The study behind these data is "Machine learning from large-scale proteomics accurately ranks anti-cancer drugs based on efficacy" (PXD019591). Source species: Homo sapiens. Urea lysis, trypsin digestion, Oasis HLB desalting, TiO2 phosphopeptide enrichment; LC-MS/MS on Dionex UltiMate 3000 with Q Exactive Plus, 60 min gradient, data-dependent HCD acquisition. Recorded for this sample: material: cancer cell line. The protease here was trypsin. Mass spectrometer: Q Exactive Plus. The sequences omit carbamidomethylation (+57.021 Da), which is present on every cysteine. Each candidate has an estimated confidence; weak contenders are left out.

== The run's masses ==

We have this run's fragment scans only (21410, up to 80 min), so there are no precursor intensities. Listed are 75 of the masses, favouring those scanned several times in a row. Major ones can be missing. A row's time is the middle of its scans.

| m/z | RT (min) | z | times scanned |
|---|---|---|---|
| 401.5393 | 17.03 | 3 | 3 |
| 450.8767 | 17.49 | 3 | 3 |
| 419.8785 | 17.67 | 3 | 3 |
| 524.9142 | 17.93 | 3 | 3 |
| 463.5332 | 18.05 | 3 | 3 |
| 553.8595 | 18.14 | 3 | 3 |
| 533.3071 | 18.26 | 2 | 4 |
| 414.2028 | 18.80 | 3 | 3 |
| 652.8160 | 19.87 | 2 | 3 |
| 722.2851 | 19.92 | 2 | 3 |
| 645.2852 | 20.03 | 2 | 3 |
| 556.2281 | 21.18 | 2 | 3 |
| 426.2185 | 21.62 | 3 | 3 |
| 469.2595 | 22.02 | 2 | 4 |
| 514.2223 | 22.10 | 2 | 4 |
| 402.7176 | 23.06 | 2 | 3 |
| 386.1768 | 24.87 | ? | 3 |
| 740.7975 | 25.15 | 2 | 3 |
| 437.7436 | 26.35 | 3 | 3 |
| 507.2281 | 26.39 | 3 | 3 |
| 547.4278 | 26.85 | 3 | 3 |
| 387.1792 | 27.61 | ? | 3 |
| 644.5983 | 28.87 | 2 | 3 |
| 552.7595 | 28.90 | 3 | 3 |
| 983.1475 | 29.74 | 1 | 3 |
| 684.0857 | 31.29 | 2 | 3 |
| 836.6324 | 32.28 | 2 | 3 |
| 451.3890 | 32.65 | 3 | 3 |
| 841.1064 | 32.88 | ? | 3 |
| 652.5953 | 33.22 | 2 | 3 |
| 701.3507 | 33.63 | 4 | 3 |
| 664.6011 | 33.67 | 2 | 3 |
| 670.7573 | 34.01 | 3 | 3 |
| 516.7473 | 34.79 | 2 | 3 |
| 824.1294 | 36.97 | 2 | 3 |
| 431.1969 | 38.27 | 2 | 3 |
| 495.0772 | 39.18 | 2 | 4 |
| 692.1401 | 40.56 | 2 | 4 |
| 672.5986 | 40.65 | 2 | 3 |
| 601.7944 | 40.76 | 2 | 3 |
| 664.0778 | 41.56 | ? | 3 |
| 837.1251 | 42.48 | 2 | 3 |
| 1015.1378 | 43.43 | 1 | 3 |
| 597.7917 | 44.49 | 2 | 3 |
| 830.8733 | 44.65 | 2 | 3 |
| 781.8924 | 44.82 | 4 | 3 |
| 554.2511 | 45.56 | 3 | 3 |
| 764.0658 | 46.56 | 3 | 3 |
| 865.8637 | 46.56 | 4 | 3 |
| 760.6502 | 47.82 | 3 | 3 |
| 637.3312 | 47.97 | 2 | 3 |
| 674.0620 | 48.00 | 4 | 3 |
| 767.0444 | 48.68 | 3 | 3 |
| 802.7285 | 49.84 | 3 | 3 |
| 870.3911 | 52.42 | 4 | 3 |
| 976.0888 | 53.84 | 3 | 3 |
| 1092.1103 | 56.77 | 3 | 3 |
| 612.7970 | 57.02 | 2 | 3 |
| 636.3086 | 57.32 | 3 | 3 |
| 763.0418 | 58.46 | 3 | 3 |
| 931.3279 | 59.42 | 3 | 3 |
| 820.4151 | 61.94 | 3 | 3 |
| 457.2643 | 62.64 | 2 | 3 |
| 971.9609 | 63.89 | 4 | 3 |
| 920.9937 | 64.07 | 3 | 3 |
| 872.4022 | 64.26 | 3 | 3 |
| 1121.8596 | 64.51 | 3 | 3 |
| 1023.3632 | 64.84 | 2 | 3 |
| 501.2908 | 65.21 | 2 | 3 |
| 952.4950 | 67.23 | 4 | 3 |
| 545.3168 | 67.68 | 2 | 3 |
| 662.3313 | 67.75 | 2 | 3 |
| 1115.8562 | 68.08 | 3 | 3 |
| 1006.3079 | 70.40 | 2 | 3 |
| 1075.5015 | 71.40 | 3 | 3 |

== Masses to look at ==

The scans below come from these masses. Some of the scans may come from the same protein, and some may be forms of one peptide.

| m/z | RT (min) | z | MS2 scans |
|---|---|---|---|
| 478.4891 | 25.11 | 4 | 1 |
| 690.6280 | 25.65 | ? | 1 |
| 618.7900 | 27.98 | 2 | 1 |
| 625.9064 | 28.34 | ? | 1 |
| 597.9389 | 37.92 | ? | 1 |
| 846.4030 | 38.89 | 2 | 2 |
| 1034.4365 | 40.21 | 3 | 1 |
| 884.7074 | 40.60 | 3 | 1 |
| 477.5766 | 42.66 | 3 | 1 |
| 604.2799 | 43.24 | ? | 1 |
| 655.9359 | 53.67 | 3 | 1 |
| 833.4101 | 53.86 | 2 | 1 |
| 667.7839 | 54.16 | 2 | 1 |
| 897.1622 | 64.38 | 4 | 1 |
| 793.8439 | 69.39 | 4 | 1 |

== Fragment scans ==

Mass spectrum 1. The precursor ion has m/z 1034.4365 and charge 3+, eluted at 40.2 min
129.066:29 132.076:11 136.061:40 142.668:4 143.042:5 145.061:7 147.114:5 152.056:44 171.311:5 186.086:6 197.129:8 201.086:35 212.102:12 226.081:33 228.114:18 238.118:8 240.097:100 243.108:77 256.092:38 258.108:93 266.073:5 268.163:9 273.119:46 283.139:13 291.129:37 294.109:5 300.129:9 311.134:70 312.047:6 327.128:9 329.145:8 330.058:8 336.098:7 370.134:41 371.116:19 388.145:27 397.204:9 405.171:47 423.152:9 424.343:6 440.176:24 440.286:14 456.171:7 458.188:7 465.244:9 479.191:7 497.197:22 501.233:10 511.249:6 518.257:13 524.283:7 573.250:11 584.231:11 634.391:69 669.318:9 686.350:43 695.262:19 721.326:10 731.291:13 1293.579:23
Likeliest peptide: EQAEGSEPTSGTEGPEHSVNGPAS(ph)PALNQGS
Posterior probability: 0.35
Other candidates: EQAEGSEPTS(ph)GTEGPEHSVNGPASPALNQGS, probability 0.15; EQAEGSEPTSGTEGPEHS(ph)VNGPASPALNQGS, probability 0.10; EQAEGSEPT(ph)SGTEGPEHSVNGPASPALNQGS, probability 0.10
Source protein: Receptor-type tyrosine-protein phosphatase C (PTPRC, P08575), if the peptide is right
Ions assigned for the leading candidate:
* 240.097 = b2-H2O+
* 258.108 = b2+
* 243.108 = internal NQ
* 311.134 = b3-H2O+
* 405.171 = y4+
* 273.119 = y3-H2O+
* 686.350 = y7+
* 291.129 = y3+
* 201.086 = internal AE
* 388.145 = y4-NH3+
* 440.176 = b4-H2O+
* 497.197 = b5-H2O+
* 518.257 = y5+
* 584.231 = b6-H2O+
* 573.250 = internal PTSGTE
* 501.233 = y5-NH3+
* 669.318 = y7-NH3+
* 300.129 = internal NQG
* 329.145 = b3+
* 524.283 = internal PALNQ
* 458.188 = b4+
* 336.098 = internal PAS(ph)
* 145.061 = y2-H2O+
* 186.086 = internal QG

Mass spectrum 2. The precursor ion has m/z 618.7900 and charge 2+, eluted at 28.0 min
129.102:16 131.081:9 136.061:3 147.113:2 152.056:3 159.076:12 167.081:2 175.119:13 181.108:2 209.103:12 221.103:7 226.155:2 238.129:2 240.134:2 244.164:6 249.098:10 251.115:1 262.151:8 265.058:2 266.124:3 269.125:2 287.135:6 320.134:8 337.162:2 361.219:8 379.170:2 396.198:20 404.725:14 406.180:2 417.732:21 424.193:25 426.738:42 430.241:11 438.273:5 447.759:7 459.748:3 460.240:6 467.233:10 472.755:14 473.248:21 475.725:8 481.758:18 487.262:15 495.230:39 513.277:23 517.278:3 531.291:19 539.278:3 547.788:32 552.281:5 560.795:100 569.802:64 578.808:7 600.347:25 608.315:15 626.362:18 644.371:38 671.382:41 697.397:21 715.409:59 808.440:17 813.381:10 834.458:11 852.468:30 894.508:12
Likeliest peptide: SAQHALTS(ph)VSR
Posterior probability: 0.85
Other candidates: SAQHALT(ph)SVSR, probability 0.10
Source protein: C-X-C chemokine receptor type 4 (CXCR4, P61073)
Ions assigned for the leading candidate:
* 569.802 = precursor-H3PO4++
* 715.409 = y7-H3PO4+
* 426.738 = y8-H3PO4++
* 495.230 = b5+
* 644.371 = y6-H3PO4+
* 852.468 = y8-H3PO4+
* 424.193 = b4+
* 396.198 = a4+
* 531.291 = y5-H3PO4+
* 608.315 = b6+
* 175.119 = y1+
* 209.103 = internal HA
* 159.076 = b2+
* 430.241 = y4-H3PO4+
* 813.381 = y7+
* 467.233 = a5+
* 131.081 = a2+
* 475.725 = y8++
* 262.151 = y2+
* 361.219 = y3+
* 287.135 = b3+
* 266.124 = internal QH
* 337.162 = internal AQH
* 406.180 = b4-H2O+
* 181.108 = internal HA-CO
* 238.129 = internal QH-CO
* 269.125 = b3-H2O+

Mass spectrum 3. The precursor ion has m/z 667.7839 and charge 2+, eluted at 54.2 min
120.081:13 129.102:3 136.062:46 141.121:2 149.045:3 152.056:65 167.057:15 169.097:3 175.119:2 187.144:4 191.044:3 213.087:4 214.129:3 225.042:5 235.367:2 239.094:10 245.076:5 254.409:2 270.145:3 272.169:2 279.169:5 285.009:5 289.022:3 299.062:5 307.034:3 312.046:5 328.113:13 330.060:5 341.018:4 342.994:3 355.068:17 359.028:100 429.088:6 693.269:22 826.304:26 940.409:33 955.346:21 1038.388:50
Likeliest peptide: RGSSGS(ph)VDETLF
Posterior probability: 0.20
Other candidates: RGS(ph)SGSVDETLF, probability 0.15; RGSS(ph)GSVDETLF, probability 0.15
Source protein: Reticulon-4 (RTN4, Q9NQC3), if the peptide is right
Ions assigned for the leading candidate:
* 1038.388 = b10-H2O+
* 826.304 = b8+
* 693.269 = b7-H2O+
* 955.346 = b9+
* 120.081 = imm. F
* 279.169 = y2+
* 214.129 = b2+

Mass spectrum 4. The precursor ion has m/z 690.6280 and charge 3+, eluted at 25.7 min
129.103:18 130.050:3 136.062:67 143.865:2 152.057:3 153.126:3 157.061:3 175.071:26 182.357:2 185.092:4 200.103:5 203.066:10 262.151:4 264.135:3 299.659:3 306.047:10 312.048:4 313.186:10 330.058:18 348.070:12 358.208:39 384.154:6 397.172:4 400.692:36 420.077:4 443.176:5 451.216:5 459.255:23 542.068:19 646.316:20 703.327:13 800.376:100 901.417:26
Likeliest peptide: DSPS(ph)KSSAEAQTPEDTPNK picked at isotope +1
Posterior probability: 0.90
Source protein: Trans-Golgi network integral membrane protein 2 (TGOLN2, O43493)
Ions assigned:
* 800.376 = y7+
* 358.208 = y3+
* 400.692 = y7++
* 901.417 = y8+
* 175.071 = a2+
* 459.255 = y4+
* 129.103 = y1-H2O+
* 703.327 = y6+
* 203.066 = b2+
* 443.176 = internal TPED
* 451.216 = y8++
* 200.103 = internal AQ
* 185.092 = internal SP

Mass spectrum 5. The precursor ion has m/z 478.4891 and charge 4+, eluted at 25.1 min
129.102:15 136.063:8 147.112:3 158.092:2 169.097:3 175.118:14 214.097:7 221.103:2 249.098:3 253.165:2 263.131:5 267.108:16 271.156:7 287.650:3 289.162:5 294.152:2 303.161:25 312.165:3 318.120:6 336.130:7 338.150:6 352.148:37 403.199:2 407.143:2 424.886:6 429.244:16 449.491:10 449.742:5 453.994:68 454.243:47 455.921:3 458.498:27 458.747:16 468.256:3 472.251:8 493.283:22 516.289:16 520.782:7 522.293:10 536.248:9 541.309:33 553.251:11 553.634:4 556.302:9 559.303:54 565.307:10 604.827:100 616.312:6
Likeliest peptide: HES(ph)LRPAAGQSRPPTAR
Posterior probability: 0.90
Source protein: DCC-interacting protein 13-alpha (APPL1, Q9UKG1)
Ions assigned:
* 604.827 = y12++
* 453.994 = precursor-H3PO4++++
* 454.243 = precursor-H3PO4++++ isotope
* 352.148 = b5++
* 541.309 = y5+
* 303.161 = b5-H3PO4++
* 493.283 = y14+++
* 267.108 = b2+
* 175.118 = y1+
* 556.302 = y11++
* 520.782 = y10++
* 271.156 = y5++
* 336.130 = b3-H3PO4+
* 249.098 = b2-H2O+
* 169.097 = internal PA
* 158.092 = y1-NH3+

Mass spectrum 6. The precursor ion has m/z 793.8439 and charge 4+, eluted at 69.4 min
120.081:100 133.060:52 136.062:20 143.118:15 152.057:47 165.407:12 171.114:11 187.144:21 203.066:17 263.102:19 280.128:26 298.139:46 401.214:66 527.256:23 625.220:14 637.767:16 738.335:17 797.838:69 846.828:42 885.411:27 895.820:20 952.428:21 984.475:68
Likeliest peptide: DSLLDGHFVLATLSDTDSHS(ph)QDLGS(ph)PER
Posterior probability: 0.45
Other candidates: DSLLDGHFVLATLSDTDS(ph)HSQDLGS(ph)PER, probability 0.30; DSLLDGHFVLATLS(ph)DTDSHSQDLGS(ph)PER, probability 0.05; DSLLDGHFVLATLSDT(ph)DSHSQDLGS(ph)PER, probability 0.05
Source protein: Cell cycle checkpoint control protein RAD9A (RAD9A, Q99638)
Ions assigned for the leading candidate:
* 120.081 = imm. F
* 984.475 = b9+
* 401.214 = y3+
* 298.139 = b3-H2O+
* 846.828 = y15-H3PO4++
* 885.411 = b8+
* 527.256 = y5-H3PO4+
* 895.820 = y15++
* 203.066 = b2+
* 738.335 = b7+
* 637.767 = y11-H3PO4++
* 143.118 = internal LG-CO
* 171.114 = internal LG

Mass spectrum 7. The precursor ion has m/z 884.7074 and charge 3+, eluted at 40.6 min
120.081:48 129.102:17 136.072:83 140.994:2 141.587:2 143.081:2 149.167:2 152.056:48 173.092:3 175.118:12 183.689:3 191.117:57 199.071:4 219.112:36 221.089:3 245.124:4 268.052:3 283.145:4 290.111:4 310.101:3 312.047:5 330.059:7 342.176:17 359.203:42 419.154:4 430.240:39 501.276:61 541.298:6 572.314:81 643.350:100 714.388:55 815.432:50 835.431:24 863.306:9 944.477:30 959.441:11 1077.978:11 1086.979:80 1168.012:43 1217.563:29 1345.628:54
Likeliest peptide: AFYGS(ph)EEDEAKGAGSEETAAAAAPSR
Posterior probability: 0.95
Source protein: AP-3 complex subunit beta-2 (AP3B2, Q13367)
Ions assigned:
* 643.350 = y7+
* 572.314 = y6+
* 1086.979 = y23-H3PO4++
* 501.276 = y5+
* 191.117 = a2+
* 714.388 = y8+
* 1345.628 = y15+
* 815.432 = y9+
* 120.081 = imm. F
* 359.203 = y3+
* 430.240 = y4+
* 219.112 = b2+
* 944.477 = y10+
* 1217.563 = y13+
* 342.176 = y3-NH3+
* 175.118 = y1+
* 959.441 = y20++
* 245.124 = y2-NH3+
* 173.092 = internal TA
* 221.089 = internal YG
* 143.081 = internal AA

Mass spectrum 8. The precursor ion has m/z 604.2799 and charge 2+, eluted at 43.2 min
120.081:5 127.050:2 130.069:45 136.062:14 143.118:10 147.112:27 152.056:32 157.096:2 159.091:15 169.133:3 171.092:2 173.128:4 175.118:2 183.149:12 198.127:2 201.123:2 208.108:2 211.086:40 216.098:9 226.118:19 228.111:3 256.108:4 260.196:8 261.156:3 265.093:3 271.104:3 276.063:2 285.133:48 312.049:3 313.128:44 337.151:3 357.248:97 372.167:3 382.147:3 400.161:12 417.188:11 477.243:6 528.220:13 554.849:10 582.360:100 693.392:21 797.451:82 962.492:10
Likeliest peptide: GS(ph)WSQPQPLK
Posterior probability: 0.99
Source protein: RAS protein activator like-3 (RASAL3, Q86YV0)
Ions assigned:
* 582.360 = y5+
* 357.248 = y3+
* 797.451 = y7+
* 313.128 = b3-H3PO4+
* 147.112 = y1+
* 693.392 = y6-NH3+
* 226.118 = internal QP
* 159.091 = imm. W
* 528.220 = b5-H3PO4+
* 400.161 = b4-H3PO4+
* 216.098 = internal SQ
* 260.196 = y2+
* 127.050 = b2-H3PO4+

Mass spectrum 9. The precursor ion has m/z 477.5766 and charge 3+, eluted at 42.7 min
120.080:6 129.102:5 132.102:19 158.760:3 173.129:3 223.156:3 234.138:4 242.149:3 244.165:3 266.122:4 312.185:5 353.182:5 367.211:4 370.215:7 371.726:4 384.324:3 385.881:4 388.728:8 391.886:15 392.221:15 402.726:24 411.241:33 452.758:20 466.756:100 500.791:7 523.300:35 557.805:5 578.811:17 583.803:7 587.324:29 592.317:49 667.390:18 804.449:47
Likeliest peptide: GGVRPVTHQLS(ph)SL
Posterior probability: 0.80
Other candidates: GGVRPVTHQLSS(ph)L, probability 0.15
Source protein: GEM-interacting protein (GMIP, Q9P107)
Ions assigned for the leading candidate:
* 466.756 = b9++
* 804.449 = b8+
* 523.300 = b10++
* 402.726 = b8++
* 132.102 = y1+
* 667.390 = b7+
* 370.215 = b4+
* 557.805 = b11-H3PO4++
* 266.122 = internal HQ
* 234.138 = b5++
* 242.149 = internal QL

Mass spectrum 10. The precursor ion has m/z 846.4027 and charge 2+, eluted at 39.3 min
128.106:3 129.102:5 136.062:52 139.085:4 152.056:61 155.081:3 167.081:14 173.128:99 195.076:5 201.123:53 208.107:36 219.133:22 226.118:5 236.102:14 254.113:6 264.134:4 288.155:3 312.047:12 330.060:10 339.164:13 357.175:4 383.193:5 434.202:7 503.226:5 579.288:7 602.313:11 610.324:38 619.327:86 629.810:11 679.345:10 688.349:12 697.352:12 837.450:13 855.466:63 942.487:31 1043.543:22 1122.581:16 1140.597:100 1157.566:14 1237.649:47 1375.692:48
Likeliest peptide: TVSS(ph)PPTSPRPGSAATV
Posterior probability: 0.98
Source protein: Signal recognition particle subunit SRP72 (SRP72, O76094)
Ions assigned:
* 1140.597 = y12+
* 173.128 = a2+
* 619.327 = y13++
* 855.466 = y9+
* 201.123 = b2+
* 1375.692 = b15-H3PO4+
* 1237.649 = y13+
* 610.324 = y13-H2O++
* 219.133 = y2+
* 1043.543 = y11+
* 1122.581 = y12-H2O+
* 837.450 = y9-H2O+
* 688.349 = b15-H3PO4++
* 697.352 = y15-H3PO4++
* 602.313 = y7+
* 383.193 = internal PPTS
* 357.175 = b4-H3PO4+
* 155.081 = internal PG
* 288.155 = b3+

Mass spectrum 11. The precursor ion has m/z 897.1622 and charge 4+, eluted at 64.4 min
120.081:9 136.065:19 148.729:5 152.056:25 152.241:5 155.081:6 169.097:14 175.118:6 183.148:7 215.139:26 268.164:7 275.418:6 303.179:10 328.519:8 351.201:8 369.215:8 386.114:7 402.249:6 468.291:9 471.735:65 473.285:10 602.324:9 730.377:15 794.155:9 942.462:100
Likeliest peptide: GPS(ph)PLVTMTPAVPAVTPVDEESSDGEPDQEAVQR
Posterior probability: 0.35
Other candidates: GPSPLVTMT(ph)PAVPAVTPVDEESSDGEPDQEAVQR, probability 0.10; GPSPLVTMTPAVPAVT(ph)PVDEESSDGEPDQEAVQR, probability 0.05
Source protein: a variant or close relative of Serine/threonine-protein kinase SIK3 (SIK3, Q9Y2K2), if the peptide is right
Ions assigned for the leading candidate:
* 942.462 = y8+
* 471.735 = y8++
* 730.377 = y6+
* 169.097 = internal PA
* 303.179 = y2+
* 473.285 = y4+
* 602.324 = y5+
* 369.215 = internal TPAV
* 268.164 = internal PAV
* 402.249 = y3+
* 155.081 = b2+
* 175.118 = y1+

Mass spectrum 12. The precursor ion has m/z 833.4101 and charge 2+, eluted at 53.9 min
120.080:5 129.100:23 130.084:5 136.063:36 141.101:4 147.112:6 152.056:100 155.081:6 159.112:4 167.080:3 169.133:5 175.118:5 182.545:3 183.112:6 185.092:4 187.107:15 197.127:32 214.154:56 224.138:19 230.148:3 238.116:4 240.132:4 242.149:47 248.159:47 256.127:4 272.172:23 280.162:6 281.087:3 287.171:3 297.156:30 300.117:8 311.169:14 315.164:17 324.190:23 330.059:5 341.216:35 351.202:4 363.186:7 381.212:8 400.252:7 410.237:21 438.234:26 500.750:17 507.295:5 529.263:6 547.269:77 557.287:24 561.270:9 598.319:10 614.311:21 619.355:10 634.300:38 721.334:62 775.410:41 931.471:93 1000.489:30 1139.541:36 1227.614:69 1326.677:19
Likeliest peptide: QLVGGLS(ph)PLSSPSDTK
Posterior probability: 0.99
Source protein: Apoptotic chromatin condensation inducer in the nucleus (ACIN1, Q9UKV3)
Ions assigned:
* 931.471 = y9+
* 547.269 = y5+
* 1227.614 = y13-H3PO4+
* 721.334 = y7+
* 214.154 = a2+
* 248.159 = y2+
* 242.149 = b2+
* 634.300 = y6+
* 341.216 = b3+
* 1000.489 = y10-H3PO4+
* 438.234 = b5-NH3+
* 557.287 = y11-H3PO4++
* 129.100 = y1-H2O+
* 324.190 = b3-NH3+
* 614.311 = y13-H3PO4++
* 1326.677 = y14-H3PO4+
* 224.138 = b2-H2O+
* 500.750 = y10-H3PO4++
* 381.212 = b4-NH3+
* 300.117 = internal PSD
* 363.186 = y3+
* 147.112 = y1+
* 529.263 = y5-H2O+
* 130.084 = y1-NH3+
* 185.092 = internal SP
* 281.087 = internal LS(ph)
* 230.148 = y2-H2O+
* 167.080 = internal SP-H2O

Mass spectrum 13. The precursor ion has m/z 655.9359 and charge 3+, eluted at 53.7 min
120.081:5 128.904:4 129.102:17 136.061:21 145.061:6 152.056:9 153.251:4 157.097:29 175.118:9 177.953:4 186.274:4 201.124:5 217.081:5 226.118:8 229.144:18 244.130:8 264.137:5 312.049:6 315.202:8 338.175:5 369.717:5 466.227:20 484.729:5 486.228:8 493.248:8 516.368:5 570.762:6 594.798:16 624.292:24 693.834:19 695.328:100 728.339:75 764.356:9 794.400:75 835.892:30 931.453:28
Likeliest peptide: VGSAS(ph)S(ph)EGSIHVAMGNFR
Posterior probability: 0.65
Other candidates: VGS(ph)ASS(ph)EGSIHVAMGNFR, probability 0.25
Source protein: RAS protein activator like-3 (RASAL3, Q86YV0)
Ions assigned for the leading candidate:
* 695.328 = y6+
* 794.400 = y7+
* 157.097 = b2+
* 931.453 = y8+
* 624.292 = y5+
* 466.227 = y8++
* 693.834 = y13-H3PO4++
* 129.102 = a2+
* 594.798 = y11++
* 175.118 = y1+
* 226.118 = b3-H2O+
* 493.248 = y4+
* 244.130 = b3+
* 145.061 = internal GS
* 120.081 = imm. F
* 201.124 = internal SI

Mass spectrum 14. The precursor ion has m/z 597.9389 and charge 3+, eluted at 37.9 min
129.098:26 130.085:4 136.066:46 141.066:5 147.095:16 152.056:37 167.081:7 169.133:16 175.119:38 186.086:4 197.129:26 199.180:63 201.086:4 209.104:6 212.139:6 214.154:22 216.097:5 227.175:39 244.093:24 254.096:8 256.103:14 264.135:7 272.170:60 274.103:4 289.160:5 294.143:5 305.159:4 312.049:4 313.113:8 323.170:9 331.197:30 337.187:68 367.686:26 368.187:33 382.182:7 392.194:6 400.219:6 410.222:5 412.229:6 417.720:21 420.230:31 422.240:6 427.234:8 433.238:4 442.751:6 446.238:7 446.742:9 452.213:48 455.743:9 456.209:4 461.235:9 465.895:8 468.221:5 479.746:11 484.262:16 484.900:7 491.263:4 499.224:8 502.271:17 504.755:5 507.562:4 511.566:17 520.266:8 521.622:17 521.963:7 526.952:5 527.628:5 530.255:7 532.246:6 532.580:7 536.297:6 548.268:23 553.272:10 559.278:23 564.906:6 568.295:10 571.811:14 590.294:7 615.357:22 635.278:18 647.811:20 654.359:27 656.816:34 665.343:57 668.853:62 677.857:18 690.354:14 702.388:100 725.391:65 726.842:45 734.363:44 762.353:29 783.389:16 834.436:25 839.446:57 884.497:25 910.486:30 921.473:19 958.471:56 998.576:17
Likeliest peptide: QLSADS(ph)AEAHSLNVNR
Posterior probability: 0.85
Other candidates: QLS(ph)ADSAEAHSLNVNR, probability 0.10
Source protein: Serine/threonine-protein kinase SIK3 (SIK3, Q9Y2K2)
Ions assigned for the leading candidate:
* 702.388 = y6+
* 839.446 = y7+
* 726.842 = y14-H3PO4++
* 175.119 = y1+
* 420.230 = y7++
* 910.486 = y8+
* 615.357 = y5+
* 214.154 = a2+
* 647.811 = y12-H3PO4++
* 502.271 = y4+
* 484.262 = y4-H2O+
* 783.389 = y15-H3PO4++
* 455.743 = y8++
* 446.742 = y8-H2O++
* 520.266 = y9++
* 590.294 = y11-H3PO4++
* 400.219 = b4+
* 289.160 = y2+
* 274.103 = internal SAD

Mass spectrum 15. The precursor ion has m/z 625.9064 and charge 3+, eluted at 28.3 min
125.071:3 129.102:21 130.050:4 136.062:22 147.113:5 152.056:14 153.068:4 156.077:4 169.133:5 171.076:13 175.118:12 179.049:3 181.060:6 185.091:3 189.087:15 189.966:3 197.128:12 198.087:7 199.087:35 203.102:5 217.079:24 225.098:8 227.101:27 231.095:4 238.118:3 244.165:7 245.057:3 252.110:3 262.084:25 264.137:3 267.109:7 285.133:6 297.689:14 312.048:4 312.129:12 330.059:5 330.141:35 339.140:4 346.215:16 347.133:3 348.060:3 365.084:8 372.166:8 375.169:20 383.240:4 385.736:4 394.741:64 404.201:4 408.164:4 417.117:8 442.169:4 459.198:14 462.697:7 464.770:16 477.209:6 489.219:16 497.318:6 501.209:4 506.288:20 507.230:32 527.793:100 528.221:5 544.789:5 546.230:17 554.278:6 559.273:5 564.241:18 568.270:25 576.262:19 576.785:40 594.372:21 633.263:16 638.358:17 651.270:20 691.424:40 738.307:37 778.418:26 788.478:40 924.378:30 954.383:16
Likeliest peptide: GGHSS(ph)VSTESESSSFHSS
Posterior probability: 0.50
Other candidates: GGHSSVS(ph)TESESSSFHSS, probability 0.35; GGHSSVST(ph)ESESSSFHSS, probability 0.10
Source protein: C-X-C chemokine receptor type 4 (CXCR4, P61073)
Ions assigned for the leading candidate:
* 738.307 = y7+
* 330.141 = y3+
* 507.230 = b6-H3PO4+
* 651.270 = y6+
* 564.241 = y5+
* 546.230 = y5-H2O+
* 954.383 = y9+
* 633.263 = y6-H2O+
* 459.198 = y4-H2O+
* 312.129 = y3-H2O+
* 372.166 = internal SFH
* 477.209 = y4+
* 339.140 = b4+
* 408.164 = b5-H3PO4+
* 252.110 = b3+

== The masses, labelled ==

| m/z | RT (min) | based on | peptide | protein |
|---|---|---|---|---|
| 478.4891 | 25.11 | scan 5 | HES(ph)LRPAAGQSRPPTAR | APPL1 |
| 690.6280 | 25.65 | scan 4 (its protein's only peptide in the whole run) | DSPS(ph)KSSAEAQTPEDTPNK picked at isotope +1 | TGOLN2 (rests on one peptide) |
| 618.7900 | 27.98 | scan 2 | SAQHALTS(ph)VSR (site uncertain) | CXCR4 |
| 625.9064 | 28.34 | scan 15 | GGHSS(ph)VSTESESSSFHSS (site uncertain) | CXCR4 |
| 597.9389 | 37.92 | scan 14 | QLSADS(ph)AEAHSLNVNR (site uncertain) | SIK3 |
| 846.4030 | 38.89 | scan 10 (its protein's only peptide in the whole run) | TVSS(ph)PPTSPRPGSAATV | SRP72 (rests on one peptide) |
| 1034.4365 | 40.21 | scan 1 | EQAEGSEPTSGTEGPEHSVNGPAS(ph)PALNQGS (only a guess) | PTPRC, if the peptide is right |
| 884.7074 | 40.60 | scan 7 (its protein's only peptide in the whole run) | AFYGS(ph)EEDEAKGAGSEETAAAAAPSR | AP3B2 (rests on one peptide) |
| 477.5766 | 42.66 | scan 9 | GGVRPVTHQLS(ph)SL (site uncertain) | GMIP |
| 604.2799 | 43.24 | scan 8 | GS(ph)WSQPQPLK | RASAL3 |
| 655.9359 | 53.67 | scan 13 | VGSAS(ph)S(ph)EGSIHVAMGNFR (site uncertain) | RASAL3 |
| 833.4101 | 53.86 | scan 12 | QLVGGLS(ph)PLSSPSDTK | ACIN1 |
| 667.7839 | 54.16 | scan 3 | RGSSGS(ph)VDETLF (only a guess) | RTN4, if the peptide is right |
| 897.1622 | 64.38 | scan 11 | GPS(ph)PLVTMTPAVPAVTPVDEESSDGEPDQEAVQR (only a guess) | a variant or close relative of SIK3, if the peptide is right |
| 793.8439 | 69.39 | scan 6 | DSLLDGHFVLATLSDTDSHS(ph)QDLGS(ph)PER (site uncertain) | RAD9A |

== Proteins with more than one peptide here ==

- Scans 2 and 15: 2 peptides of C-X-C chemokine receptor type 4 (CXCR4, P61073). These scans cover residues 312-322 and 335-352 of its 352 residues.
- Scans 8 and 13: 2 peptides of RAS protein activator like-3 (RASAL3, Q86YV0). These scans cover residues 162-179 and 993-1002 of its 1011 residues.